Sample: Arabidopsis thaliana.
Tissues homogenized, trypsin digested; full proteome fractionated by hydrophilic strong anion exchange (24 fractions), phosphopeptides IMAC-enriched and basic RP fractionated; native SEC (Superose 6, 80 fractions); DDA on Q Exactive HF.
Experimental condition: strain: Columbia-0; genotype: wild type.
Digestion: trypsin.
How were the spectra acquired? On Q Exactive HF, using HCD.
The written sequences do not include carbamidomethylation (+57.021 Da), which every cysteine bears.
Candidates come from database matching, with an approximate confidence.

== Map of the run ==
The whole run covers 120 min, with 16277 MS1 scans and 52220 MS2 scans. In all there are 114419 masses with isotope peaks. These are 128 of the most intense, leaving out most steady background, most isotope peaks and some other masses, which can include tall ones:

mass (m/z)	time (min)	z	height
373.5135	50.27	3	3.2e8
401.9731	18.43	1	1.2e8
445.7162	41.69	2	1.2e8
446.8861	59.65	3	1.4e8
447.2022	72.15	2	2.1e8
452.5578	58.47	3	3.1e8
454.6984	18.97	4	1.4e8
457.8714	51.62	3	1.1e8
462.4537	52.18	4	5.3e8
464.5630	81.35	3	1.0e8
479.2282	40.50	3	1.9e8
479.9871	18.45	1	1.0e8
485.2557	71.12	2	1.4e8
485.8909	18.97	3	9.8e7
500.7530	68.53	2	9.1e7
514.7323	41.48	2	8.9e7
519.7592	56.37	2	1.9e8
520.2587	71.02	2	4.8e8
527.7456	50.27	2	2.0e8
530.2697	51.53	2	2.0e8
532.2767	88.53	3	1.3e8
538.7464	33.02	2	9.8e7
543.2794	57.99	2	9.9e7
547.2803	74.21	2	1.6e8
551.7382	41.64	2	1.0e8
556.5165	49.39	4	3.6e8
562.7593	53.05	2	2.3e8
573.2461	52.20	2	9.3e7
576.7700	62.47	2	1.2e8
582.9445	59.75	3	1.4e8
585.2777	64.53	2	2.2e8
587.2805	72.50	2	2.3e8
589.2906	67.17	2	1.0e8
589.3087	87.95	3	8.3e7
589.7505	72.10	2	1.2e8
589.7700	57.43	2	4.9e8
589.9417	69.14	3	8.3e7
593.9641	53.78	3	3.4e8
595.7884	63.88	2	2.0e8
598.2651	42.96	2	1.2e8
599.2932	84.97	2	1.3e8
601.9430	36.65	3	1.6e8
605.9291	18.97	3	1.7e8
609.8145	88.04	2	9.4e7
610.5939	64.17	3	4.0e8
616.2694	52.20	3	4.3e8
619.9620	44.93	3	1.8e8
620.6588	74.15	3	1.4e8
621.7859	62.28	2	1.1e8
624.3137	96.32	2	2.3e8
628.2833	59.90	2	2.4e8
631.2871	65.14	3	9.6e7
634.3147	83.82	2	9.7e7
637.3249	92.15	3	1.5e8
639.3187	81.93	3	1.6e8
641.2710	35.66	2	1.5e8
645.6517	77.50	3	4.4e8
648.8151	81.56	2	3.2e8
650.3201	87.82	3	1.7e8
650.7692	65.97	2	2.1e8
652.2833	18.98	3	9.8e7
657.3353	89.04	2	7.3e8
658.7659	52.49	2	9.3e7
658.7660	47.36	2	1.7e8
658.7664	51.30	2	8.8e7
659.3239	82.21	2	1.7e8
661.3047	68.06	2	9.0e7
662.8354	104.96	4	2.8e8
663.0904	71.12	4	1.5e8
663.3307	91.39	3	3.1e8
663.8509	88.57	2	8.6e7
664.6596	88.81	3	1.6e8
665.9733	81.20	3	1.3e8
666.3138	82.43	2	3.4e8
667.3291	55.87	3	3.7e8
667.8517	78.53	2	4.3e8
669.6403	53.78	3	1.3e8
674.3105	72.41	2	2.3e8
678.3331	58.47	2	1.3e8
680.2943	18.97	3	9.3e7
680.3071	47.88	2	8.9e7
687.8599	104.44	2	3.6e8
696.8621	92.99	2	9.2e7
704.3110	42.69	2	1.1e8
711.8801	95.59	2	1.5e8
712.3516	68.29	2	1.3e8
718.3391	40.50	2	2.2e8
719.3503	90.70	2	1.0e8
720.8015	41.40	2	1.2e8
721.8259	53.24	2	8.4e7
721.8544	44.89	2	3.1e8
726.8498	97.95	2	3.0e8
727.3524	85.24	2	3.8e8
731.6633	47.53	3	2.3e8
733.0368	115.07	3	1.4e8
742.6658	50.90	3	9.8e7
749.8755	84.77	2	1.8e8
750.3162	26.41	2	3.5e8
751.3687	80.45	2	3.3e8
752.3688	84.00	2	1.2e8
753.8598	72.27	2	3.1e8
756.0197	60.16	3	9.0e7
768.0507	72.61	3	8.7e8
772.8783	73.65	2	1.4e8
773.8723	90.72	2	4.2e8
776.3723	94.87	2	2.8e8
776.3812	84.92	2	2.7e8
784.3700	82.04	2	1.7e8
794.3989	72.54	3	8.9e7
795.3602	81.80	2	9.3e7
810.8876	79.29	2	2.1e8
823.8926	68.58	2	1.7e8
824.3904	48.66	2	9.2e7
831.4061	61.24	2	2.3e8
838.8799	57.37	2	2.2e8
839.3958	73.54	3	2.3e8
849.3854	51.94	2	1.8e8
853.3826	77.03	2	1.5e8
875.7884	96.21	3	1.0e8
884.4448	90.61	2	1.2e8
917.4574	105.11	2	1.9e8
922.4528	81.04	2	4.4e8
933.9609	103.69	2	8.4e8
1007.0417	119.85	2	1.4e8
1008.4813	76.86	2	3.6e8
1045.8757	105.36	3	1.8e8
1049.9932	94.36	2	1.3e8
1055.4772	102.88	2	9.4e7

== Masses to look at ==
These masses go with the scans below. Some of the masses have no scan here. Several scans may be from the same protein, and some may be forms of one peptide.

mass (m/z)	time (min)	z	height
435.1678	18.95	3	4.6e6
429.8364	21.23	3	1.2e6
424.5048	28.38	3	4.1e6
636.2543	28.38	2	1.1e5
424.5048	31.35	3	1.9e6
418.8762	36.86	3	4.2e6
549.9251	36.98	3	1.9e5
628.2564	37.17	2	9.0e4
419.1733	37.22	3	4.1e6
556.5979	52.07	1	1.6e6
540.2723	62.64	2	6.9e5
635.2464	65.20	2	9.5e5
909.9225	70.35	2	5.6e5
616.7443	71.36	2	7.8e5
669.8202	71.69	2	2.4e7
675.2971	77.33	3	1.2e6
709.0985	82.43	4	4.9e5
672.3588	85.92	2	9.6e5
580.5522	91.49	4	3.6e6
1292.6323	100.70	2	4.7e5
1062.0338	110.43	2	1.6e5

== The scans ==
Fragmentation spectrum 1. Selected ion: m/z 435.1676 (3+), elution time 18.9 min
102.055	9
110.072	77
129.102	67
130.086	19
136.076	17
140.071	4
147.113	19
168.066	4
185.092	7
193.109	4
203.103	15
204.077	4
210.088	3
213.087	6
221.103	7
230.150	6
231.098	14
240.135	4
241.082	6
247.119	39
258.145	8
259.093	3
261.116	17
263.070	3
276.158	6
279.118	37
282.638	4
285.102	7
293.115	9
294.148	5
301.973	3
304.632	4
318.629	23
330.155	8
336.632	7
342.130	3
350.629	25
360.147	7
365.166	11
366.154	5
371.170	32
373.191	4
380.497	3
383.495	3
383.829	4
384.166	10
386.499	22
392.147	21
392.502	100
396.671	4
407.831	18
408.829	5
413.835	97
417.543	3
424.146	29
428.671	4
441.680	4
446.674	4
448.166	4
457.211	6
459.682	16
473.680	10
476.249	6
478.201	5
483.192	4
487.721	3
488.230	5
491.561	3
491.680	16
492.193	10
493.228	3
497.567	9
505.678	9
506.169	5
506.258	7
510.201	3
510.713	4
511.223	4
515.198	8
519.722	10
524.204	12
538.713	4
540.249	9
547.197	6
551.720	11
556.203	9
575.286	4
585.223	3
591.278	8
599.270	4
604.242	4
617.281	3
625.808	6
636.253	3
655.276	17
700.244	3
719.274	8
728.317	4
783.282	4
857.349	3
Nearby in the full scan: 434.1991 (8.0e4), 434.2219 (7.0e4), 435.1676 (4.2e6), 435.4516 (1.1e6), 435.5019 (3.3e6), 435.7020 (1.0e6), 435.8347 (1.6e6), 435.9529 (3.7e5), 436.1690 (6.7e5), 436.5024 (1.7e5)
First choice: HM[Oxidation]YHDM[Dioxidation]YMK
Confidence in the match: 25%
Runners-up: HM[Oxidation]YHDMYM[Dioxidation]K [10%]
The site of the modification is ambiguous.
Explained peaks (top candidate):
147.11: y1
604.24: y4
719.27: y5
360.15: y5 2+
428.67: y6 2+
510.20: y7 2+
285.10: b2
448.17: b3
585.22: b4
293.12: b4 2+
700.24: b5
350.63: b5 2+
129.10: y1-H2O
130.09: y1-NH3
221.10: b2-CH4SO
384.17: b3-CH4SO
636.25: b5-CH4SO
413.84: precursor-CH4SO 3+
110.07: imm H
136.08: imm Y

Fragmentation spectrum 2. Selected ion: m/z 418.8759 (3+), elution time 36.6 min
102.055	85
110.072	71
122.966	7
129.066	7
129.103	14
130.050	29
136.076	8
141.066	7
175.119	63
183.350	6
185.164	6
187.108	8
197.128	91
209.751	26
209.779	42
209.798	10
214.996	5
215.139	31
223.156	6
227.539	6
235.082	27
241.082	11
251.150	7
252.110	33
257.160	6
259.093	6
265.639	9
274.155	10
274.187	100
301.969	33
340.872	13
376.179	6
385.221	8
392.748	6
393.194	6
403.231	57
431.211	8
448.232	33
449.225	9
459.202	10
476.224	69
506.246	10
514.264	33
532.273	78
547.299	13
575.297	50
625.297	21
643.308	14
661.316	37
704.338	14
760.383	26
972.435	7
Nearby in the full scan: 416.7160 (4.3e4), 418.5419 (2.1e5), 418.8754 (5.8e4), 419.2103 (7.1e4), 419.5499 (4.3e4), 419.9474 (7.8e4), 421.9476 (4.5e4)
First choice: ELNHVEEEVR at M+1
Confidence in the match: 99%
Explained peaks:
175.12: y1
274.19: y2
403.23: y3
532.27: y4
661.32: y5
760.38: y6
449.23: y7 2+
506.25: y8 2+
257.16: y2-NH3
385.22: y3-H2O
514.26: y4-H2O
643.31: y5-H2O
476.22: b4-H2O
575.30: b5-H2O
704.34: b6-H2O
102.06: a1
215.14: a2
241.08: EE-H2O internal
252.11: NH internal
259.09: EE internal
110.07: imm H

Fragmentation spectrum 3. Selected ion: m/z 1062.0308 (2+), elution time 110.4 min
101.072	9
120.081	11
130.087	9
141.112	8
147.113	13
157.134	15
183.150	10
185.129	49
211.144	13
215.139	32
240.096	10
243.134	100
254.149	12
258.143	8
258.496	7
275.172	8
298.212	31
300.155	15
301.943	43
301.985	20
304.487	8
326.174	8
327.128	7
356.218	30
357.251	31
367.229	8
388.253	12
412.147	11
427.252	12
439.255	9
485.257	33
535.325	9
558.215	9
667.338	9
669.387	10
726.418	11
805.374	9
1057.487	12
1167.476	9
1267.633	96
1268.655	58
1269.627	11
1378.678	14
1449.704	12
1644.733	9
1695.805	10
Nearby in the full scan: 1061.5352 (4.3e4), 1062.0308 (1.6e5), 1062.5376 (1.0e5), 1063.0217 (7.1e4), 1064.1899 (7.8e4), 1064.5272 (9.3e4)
First choice: AILEGN[Deamidated]GAQPIDEFMFLQK at M+1
Confidence in the match: 90%
Explained peaks:
147.11: y1
275.17: y2
388.25: y3
535.33: y4
1057.49: y8
1267.63: y10
1695.81: y15
185.13: b2
298.21: b3
427.25: b4
130.09: y1-NH3
258.14: y2-NH3
1378.68: y11-NH3
1449.70: y12-NH3
157.13: a2
300.16: LEG internal
326.17: PID internal
356.22: ILE internal
101.07: imm Q
120.08: imm F

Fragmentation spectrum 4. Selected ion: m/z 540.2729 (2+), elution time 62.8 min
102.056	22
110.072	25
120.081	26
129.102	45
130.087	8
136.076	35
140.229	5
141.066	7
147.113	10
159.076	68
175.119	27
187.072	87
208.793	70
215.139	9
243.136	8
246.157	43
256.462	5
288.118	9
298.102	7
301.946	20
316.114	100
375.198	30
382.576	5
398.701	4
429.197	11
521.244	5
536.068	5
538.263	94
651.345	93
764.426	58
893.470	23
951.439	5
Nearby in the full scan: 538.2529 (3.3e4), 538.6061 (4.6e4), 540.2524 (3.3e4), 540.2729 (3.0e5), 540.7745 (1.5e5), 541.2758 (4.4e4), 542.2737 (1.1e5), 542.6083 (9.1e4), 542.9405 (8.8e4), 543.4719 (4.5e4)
First choice: DAELLYEAR
Confidence in the match: 99%
Explained peaks:
175.12: y1
246.16: y2
375.20: y3
538.26: y4
651.35: y5
764.43: y6
893.47: y7
187.07: b2
316.11: b3
429.20: b4
298.10: b3-H2O
159.08: a2
288.12: a3
215.14: EL-CO internal
243.14: EL internal
102.06: imm E
136.08: imm Y

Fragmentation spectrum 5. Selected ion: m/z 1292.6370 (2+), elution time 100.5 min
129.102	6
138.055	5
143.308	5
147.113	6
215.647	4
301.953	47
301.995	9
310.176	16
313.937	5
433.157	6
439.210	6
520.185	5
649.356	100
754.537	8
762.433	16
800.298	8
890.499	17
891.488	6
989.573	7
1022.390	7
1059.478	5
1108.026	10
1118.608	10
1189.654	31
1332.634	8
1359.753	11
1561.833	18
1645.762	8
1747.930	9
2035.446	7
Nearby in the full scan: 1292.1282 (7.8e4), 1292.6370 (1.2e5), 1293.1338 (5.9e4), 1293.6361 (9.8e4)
First choice: SSEESSTQWTTGIAEVQLPIEYK at M+1
Confidence in the match: 99%
Explained peaks:
147.11: y1
310.18: y2
649.36: y5
762.43: y6
890.50: y7
989.57: y8
1118.61: y9
1189.65: y10
1359.75: y12
1561.83: y14
1747.93: y15
433.16: b4
520.19: b5
129.10: y1-H2O

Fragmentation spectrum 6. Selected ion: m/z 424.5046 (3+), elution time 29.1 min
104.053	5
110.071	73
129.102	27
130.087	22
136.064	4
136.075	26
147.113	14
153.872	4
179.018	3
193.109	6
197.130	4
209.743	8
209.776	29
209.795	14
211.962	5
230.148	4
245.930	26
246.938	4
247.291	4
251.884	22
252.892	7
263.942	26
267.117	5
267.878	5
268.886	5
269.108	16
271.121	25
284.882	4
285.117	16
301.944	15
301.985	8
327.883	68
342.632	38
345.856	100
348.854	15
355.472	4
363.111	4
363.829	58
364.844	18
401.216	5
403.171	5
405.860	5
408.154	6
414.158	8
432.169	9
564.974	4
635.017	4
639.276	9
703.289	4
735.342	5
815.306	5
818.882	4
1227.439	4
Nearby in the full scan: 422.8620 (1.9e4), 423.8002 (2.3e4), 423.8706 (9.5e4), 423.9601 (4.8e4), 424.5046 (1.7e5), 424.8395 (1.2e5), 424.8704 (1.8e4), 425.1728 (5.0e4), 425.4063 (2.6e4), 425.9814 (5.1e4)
First choice: HMYHDMYM[Oxidation]K
Confidence in the match: 95%
Explained peaks:
147.11: y1
703.29: y5
269.11: b2
432.17: b3
285.12: b4 2+
342.63: b5 2+
815.31: b6
408.15: b6 2+
129.10: y1-H2O
130.09: y1-NH3
414.16: b3-H2O
403.17: precursor-CH4SO 3+
104.05: imm M
110.07: imm H
136.08: imm Y

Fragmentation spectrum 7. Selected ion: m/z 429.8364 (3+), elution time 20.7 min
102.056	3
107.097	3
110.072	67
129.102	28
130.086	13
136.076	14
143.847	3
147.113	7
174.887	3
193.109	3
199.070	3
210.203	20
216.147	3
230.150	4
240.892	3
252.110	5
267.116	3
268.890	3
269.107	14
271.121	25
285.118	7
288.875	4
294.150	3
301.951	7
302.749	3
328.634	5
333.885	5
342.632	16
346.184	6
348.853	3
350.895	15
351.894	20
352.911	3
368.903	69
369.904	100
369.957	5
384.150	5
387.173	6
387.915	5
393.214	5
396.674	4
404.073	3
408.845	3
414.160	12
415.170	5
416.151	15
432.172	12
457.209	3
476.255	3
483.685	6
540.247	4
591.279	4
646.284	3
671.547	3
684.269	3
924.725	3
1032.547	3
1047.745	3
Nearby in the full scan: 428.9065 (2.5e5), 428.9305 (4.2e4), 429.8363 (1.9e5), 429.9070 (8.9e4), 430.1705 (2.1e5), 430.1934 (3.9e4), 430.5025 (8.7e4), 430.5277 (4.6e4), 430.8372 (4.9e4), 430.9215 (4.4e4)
Relative to scan 6, the neutral mass is about 16.00 Da heavier. Recurring here: that scan's b2, b3, b4 2+, b5 2+ and y1. Shifted by that mass, divided by the ion's charge: that scan's b6 2+ to 416.15.
First choice: HMYHDM[Oxidation]YM[Oxidation]K
Confidence in the match: 99%
Explained peaks:
147.11: y1
294.15: y2
457.21: y3
384.15: y8 3+
269.11: b2
432.17: b3
285.12: b4 2+
684.27: b5
342.63: b5 2+
416.15: b6 2+
129.10: y1-H2O
130.09: y1-NH3
230.15: y2-CH4SO
393.21: y3-CH4SO
540.25: y4-CH4SO
414.16: b3-H2O
110.07: imm H
136.08: imm Y

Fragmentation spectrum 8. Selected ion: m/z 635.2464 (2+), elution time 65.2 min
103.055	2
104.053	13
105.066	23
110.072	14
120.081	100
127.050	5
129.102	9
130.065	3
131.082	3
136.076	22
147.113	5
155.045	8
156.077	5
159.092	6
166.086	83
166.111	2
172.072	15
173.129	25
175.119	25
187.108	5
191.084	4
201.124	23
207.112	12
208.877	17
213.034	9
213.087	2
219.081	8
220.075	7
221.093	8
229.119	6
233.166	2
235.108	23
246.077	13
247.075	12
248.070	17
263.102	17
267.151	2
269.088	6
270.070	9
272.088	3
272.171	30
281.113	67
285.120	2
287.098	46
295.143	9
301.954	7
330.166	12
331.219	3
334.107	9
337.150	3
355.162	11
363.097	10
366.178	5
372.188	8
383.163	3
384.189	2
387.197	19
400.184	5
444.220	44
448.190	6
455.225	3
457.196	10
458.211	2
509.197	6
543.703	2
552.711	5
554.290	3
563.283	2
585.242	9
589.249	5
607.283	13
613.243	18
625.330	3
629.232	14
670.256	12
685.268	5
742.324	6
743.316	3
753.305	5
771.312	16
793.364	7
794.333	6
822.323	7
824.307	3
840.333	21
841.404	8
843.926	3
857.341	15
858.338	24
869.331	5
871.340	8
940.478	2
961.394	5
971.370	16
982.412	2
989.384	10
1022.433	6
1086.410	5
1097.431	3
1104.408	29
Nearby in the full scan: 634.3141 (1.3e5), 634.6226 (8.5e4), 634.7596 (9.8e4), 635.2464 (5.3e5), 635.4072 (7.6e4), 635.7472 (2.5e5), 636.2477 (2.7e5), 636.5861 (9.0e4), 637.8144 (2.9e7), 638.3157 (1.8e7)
First choice: SCDLHGTSMDF
Confidence in the match: 99%
Explained peaks:
166.09: y1
281.11: y2
1022.43: y9
248.07: b2
363.10: b3
613.24: b5
670.26: b6
771.31: b7
858.34: b8
989.38: b9
1104.41: b10
552.71: b10 2+
263.10: y2-H2O
753.31: b7-H2O
840.33: b8-H2O
971.37: b9-H2O
1086.41: b10-H2O
543.70: b10-H2O 2+
220.08: a2
585.24: a5
743.32: a7
191.08: SM-CO internal
201.12: DL-CO internal
219.08: SM internal
229.12: DL internal
247.08: MD internal
334.11: SMD internal
366.18: DLH internal
104.05: imm M
110.07: imm H
120.08: imm F

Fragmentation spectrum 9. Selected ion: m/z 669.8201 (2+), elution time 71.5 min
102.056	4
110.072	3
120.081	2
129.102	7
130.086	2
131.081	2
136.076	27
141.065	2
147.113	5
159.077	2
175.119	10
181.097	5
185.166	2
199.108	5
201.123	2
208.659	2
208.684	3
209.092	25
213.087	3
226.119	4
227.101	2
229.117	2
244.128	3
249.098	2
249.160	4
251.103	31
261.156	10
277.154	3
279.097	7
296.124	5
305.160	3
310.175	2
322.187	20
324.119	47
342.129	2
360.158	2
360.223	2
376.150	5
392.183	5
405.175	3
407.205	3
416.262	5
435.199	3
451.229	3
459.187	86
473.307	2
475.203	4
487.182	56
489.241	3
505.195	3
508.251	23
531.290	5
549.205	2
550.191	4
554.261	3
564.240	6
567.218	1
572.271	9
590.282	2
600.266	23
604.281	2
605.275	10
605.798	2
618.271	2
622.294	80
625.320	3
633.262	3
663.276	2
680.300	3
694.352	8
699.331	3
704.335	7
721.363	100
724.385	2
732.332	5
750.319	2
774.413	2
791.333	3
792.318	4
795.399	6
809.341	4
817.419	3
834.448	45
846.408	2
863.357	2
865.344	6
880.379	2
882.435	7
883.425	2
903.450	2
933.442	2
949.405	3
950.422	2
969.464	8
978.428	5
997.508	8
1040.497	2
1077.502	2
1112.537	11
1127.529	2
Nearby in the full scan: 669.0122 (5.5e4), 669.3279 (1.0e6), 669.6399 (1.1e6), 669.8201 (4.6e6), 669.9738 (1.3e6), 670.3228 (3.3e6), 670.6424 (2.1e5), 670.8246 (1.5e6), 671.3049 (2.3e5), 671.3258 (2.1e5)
First choice: EPDYLVNGEFR
Confidence in the match: 99%
Explained peaks:
175.12: y1
322.19: y2
451.23: y3
508.25: y4
622.29: y5
721.36: y6
834.45: y7
997.51: y8
1112.54: y9
227.10: b2
342.13: b3
505.20: b4
618.27: b5
305.16: y2-NH3
604.28: y5-H2O
704.34: y6-NH3
817.42: y7-NH3
209.09: b2-H2O
324.12: b3-H2O
487.18: b4-H2O
600.27: b5-H2O
699.33: b6-H2O
102.06: a1
199.11: a2
590.28: a5
213.09: PD internal
249.16: YL-CO internal
251.10: DY-CO internal
277.15: YL internal
279.10: DY internal
376.15: PDY internal
392.18: DYL internal
120.08: imm F
136.08: imm Y
Looks chimeric with: QHEGDLEASASSTYDLQR, charge 3, m/z 669.64; its peaks: y3 416.26, y4 531.29, b5 567.22, b6 680.30, y5 694.35, y6 795.40, b7 809.34, b8 880.38, y7 882.44, y8 969.46, y9 1040.50, y10 1127.53

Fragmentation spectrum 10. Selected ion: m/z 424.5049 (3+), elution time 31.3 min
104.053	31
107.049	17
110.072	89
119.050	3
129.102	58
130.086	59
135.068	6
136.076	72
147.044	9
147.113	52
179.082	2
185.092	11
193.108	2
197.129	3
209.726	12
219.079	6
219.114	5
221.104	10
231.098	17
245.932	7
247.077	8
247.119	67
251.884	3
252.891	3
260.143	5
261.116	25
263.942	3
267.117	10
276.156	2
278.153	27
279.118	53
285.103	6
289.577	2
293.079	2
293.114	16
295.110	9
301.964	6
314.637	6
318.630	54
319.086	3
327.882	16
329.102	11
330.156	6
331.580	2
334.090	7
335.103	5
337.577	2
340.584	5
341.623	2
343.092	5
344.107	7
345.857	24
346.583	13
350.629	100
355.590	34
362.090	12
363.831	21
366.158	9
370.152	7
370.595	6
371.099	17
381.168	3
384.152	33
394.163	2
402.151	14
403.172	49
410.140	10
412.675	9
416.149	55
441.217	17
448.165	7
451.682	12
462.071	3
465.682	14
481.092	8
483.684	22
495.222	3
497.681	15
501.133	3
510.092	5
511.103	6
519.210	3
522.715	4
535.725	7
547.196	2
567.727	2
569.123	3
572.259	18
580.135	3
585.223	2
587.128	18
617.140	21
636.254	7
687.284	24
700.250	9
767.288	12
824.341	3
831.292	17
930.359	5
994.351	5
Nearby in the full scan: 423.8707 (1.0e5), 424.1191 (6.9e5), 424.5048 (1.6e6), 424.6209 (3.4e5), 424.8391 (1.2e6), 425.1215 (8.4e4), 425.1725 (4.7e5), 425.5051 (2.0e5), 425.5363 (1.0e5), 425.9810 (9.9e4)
Compared with scan 7, the neutral mass is about 15.99 Da lighter. The peaks in common include that scan's b6 2+ and y1. Moved by the same mass: that scan's y2 to 278.15, y3 to 441.22.
First choice: HM[Oxidation]YHDMYMK
Confidence in the match: 99%
Explained peaks:
147.11: y1
278.15: y2
441.22: y3
572.26: y4
687.28: y5
824.34: y6
412.68: y6 2+
567.73: y8 2+
285.10: b2
448.17: b3
585.22: b4
293.11: b4 2+
700.25: b5
350.63: b5 2+
831.29: b6
416.15: b6 2+
994.35: b7
497.68: b7 2+
129.10: y1-H2O
130.09: y1-NH3
260.14: y2-H2O
535.73: y8-CH4SO 2+
221.10: b2-CH4SO
341.62: b5-H2O 2+
767.29: b6-CH4SO
930.36: b7-CH4SO
403.17: precursor-CH4SO 3+
636.25: precursor 2+
219.08: DM-CO internal
247.08: DM internal
267.12: MY-CO internal
295.11: MY internal
410.14: DMY internal
547.20: YHDM internal
104.05: imm M
110.07: imm H
136.08: imm Y

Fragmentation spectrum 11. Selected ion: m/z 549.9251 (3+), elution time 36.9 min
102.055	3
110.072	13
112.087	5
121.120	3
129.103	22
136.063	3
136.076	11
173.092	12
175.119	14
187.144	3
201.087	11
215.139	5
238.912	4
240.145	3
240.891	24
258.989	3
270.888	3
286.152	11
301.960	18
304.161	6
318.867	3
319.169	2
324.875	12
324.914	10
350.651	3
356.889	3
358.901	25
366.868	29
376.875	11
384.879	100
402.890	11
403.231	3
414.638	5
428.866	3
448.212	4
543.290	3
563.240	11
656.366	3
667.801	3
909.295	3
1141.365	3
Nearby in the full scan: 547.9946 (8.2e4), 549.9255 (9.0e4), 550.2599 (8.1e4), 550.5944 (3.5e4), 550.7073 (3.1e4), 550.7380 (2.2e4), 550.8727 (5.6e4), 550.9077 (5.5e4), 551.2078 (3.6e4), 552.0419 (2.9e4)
First choice: AEIKDVYEHDESGR
Confidence in the match: 99%
Explained peaks:
175.12: y1
319.17: y3
448.21: y4
563.24: y5
350.65: y6 2+
667.80: y11 2+
201.09: b2
656.37: b6
173.09: a2
102.06: imm E
110.07: imm H
112.09: imm R-NH3
136.08: imm Y

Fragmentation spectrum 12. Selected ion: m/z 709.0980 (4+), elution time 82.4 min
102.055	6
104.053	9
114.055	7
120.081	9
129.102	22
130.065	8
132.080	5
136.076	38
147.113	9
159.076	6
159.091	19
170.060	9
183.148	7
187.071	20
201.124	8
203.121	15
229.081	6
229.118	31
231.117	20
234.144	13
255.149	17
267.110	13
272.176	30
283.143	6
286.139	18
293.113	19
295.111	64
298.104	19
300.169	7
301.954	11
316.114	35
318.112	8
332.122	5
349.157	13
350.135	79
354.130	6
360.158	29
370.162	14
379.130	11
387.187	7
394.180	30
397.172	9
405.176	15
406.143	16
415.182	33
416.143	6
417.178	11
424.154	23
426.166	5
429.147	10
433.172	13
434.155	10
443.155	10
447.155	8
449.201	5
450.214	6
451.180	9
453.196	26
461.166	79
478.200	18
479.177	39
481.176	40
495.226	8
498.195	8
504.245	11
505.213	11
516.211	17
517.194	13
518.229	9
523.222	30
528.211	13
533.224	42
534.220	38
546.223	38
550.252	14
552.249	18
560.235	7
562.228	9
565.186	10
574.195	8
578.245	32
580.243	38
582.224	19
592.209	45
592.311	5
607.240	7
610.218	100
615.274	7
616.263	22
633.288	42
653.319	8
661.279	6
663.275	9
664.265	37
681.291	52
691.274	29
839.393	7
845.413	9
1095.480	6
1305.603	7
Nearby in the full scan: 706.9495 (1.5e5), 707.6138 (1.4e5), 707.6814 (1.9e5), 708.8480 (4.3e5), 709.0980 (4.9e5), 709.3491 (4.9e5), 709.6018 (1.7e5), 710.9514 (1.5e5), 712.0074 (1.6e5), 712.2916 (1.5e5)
First choice: WLEDGNIHSSIFKPIDSSQIDTDSK at M+1
Confidence in the match: 55%
Explained peaks:
147.11: y1
234.14: y2
450.21: y4
1095.48: y10
1305.60: y12
653.32: y12 2+
300.17: b2
129.10: y1-H2O
518.23: b9-NH3 2+
272.18: a2
102.06: imm E
120.08: imm F
159.09: imm W

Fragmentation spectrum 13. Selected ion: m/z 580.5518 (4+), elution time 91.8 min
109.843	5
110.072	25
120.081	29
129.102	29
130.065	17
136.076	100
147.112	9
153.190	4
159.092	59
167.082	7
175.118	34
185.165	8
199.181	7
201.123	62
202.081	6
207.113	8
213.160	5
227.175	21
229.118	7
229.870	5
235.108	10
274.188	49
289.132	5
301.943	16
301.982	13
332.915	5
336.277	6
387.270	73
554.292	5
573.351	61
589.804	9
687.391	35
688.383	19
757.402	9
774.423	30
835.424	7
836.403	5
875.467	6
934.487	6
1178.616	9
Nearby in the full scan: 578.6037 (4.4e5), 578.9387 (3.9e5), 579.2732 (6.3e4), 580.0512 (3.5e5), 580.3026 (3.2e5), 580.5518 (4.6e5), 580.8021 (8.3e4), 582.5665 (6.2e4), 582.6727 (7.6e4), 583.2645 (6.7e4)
First choice: DIKLEHLEEAYTTSNWIVR at M+2
Confidence in the match: 99%
Explained peaks:
175.12: y1
274.19: y2
387.27: y3
573.35: y4
687.39: y5
774.42: y6
875.47: y7
229.12: b2
554.29: b9 2+
1178.62: b10
589.80: b10 2+
757.40: y6-NH3
201.12: a2
185.17: IV-CO internal
202.08: SN internal
207.11: AY-CO internal
213.16: IV internal
235.11: AY internal
110.07: imm H
136.08: imm Y
159.09: imm W

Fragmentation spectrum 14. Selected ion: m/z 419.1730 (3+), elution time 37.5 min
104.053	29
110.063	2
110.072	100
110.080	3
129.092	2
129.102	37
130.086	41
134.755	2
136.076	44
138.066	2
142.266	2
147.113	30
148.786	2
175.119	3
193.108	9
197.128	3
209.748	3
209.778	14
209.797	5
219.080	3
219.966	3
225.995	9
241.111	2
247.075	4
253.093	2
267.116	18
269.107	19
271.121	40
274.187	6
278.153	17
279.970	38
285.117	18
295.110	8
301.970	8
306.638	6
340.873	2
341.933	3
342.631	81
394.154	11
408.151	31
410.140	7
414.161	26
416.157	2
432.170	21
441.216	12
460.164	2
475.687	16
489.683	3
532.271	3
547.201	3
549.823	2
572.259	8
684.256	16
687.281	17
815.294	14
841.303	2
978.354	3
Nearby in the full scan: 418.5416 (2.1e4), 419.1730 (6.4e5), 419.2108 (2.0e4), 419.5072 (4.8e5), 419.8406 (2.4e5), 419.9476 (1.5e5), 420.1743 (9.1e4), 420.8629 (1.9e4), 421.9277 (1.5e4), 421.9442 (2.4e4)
Compared with scan 6, the neutral mass is about 15.99 Da lighter. Shared peaks include scan 6's b2, b3, b4 2+, b5 2+, b6, b6 2+ and y1. Moved by the same mass: that scan's y5 to 687.28.
First choice: HMYHDMYMK
Confidence in the match: 99%
Explained peaks:
147.11: y1
278.15: y2
441.22: y3
572.26: y4
687.28: y5
269.11: b2
432.17: b3
285.12: b4 2+
684.26: b5
342.63: b5 2+
815.29: b6
408.15: b6 2+
978.35: b7
489.68: b7 2+
129.10: y1-H2O
130.09: y1-NH3
414.16: b3-H2O
241.11: a2
219.08: DM-CO internal
247.08: DM internal
253.09: HD internal
267.12: MY-CO internal
295.11: MY internal
410.14: DMY internal
416.16: YHD internal
104.05: imm M
110.07: imm H
136.08: imm Y

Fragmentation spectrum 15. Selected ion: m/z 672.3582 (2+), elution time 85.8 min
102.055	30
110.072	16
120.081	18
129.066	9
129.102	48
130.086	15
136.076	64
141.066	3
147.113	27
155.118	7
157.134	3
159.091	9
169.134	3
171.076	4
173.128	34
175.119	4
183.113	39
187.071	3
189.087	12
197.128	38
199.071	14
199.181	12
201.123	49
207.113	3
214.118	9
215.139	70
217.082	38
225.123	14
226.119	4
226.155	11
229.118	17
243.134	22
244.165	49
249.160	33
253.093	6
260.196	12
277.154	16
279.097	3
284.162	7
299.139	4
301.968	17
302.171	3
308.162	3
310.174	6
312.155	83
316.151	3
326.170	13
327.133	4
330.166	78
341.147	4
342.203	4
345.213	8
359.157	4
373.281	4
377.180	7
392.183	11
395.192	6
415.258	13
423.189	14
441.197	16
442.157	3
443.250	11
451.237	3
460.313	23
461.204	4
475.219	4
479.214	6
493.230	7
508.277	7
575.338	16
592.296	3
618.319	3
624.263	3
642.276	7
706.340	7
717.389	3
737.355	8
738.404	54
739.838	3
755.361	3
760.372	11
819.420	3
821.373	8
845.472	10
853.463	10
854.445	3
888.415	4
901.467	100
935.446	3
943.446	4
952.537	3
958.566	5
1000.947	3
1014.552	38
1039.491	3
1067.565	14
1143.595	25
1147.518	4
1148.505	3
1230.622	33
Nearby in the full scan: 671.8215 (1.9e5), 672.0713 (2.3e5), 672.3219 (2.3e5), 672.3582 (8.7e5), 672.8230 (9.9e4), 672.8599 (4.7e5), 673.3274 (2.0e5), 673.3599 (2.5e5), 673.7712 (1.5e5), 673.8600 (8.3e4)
First choice: LSEIYYDSLLK
Confidence in the match: 99%
Explained peaks:
147.11: y1
260.20: y2
373.28: y3
460.31: y4
575.34: y5
738.40: y6
901.47: y7
451.24: y7 2+
1014.55: y8
1143.60: y9
1230.62: y10
201.12: b2
330.17: b3
443.25: b4
129.10: y1-H2O
130.09: y1-NH3
183.11: b2-H2O
312.16: b3-H2O
173.13: a2
302.17: a3
415.26: a4
189.09: SE-CO internal
199.07: SE-H2O internal
217.08: SE internal
249.16: IY-CO internal
277.15: IY internal
279.10: YD internal
299.14: YY-CO internal
316.15: DSL internal
327.13: YY internal
442.16: YYD internal
479.21: YDSL internal
493.23: SEIY internal
102.06: imm E
136.08: imm Y
Looks chimeric with: ELTDLIDDKYAIM[Oxidation]CVQHDYTPK, charge 4, m/z 671.82; its peaks: b2 243.13, y2 244.17, y3 345.21, y4 508.28, y7 888.42, y9 1147.52

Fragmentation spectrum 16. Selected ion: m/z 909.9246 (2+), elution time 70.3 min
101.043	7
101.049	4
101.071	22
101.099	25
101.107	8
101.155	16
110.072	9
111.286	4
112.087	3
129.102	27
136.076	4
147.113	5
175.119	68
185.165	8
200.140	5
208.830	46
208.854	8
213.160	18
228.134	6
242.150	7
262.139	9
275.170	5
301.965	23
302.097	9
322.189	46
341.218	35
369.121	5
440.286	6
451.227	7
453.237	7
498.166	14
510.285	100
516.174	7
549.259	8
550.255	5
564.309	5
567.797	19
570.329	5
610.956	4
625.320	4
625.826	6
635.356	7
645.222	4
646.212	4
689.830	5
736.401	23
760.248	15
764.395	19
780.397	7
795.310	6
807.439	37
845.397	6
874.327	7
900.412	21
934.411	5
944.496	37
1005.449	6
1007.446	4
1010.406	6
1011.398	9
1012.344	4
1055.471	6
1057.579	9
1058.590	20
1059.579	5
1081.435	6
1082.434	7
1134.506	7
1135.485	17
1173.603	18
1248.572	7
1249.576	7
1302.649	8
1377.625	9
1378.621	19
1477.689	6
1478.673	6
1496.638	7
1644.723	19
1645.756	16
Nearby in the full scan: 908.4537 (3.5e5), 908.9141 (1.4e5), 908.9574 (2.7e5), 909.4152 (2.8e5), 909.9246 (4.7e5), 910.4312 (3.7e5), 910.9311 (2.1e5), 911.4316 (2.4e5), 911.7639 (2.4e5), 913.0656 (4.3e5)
First choice: no peptide assigned

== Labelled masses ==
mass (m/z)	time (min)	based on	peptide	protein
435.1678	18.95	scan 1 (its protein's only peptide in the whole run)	HM[Oxidation]YHDM[Dioxidation]YMK (only a guess)	RPL19C (or a close relative), if the peptide is right (rests on one peptide)
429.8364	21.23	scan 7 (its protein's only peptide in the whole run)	HMYHDM[Oxidation]YM[Oxidation]K	RPL19C (or a close relative) (rests on one peptide)
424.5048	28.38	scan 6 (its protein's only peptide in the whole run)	HMYHDMYM[Oxidation]K	RPL19C (or a close relative) (rests on one peptide)
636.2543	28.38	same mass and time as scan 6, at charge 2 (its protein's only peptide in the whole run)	HMYHDMYM[Oxidation]K	RPL19C (or a close relative) (rests on one peptide)
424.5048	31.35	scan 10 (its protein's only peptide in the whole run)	HM[Oxidation]YHDMYMK	RPL19C (or a close relative) (rests on one peptide)
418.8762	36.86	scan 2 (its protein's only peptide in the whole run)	ELNHVEEEVR at M+1	NUP96 (rests on one peptide)
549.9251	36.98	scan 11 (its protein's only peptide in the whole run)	AEIKDVYEHDESGR	MNJ7.18 (rests on one peptide)
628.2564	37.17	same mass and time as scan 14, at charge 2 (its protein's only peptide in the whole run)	HMYHDMYMK	RPL19C (or a close relative) (rests on one peptide)
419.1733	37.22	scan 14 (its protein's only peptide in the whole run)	HMYHDMYMK	RPL19C (or a close relative) (rests on one peptide)
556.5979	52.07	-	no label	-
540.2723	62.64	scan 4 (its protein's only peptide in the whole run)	DAELLYEAR	GATA-type transcription activator N-terminal domain-containing protein (A0A384KZA2) (rests on one peptide)
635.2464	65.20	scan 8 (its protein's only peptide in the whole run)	SCDLHGTSMDF	ERV1 (rests on one peptide)
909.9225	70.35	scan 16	no label	-
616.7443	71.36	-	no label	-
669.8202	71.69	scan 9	EPDYLVNGEFR	STT3B
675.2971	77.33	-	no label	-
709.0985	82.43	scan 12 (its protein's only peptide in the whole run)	WLEDGNIHSSIFKPIDSSQIDTDSK at M+1 (uncertain)	tRNA (guanine(10)-N(2))-methyltransferase (A0A5S9XFT6), if the peptide is right (rests on one peptide)
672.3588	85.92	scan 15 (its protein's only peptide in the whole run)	LSEIYYDSLLK	Haloacid dehalogenase-like hydrolase (HAD) superfamily protein (F4J511) (rests on one peptide)
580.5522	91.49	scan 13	DIKLEHLEEAYTTSNWIVR at M+2	STT3B
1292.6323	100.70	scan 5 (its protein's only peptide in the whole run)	SSEESSTQWTTGIAEVQLPIEYK at M+1	CSU2 (rests on one peptide)
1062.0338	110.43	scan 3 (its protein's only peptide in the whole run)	AILEGN[Deamidated]GAQPIDEFMFLQK at M+1	Zinc finger PHD-type domain-containing protein (A0A5S9XA63) (rests on one peptide)

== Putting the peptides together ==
- Scans 9 and 13: 2 peptides of Dolichyl-diphosphooligosaccharide--protein glycosyltransferase subunit STT3B (STT3B, Q9FX21). These scans cover residues 649-659 and 706-724 of its 735 residues.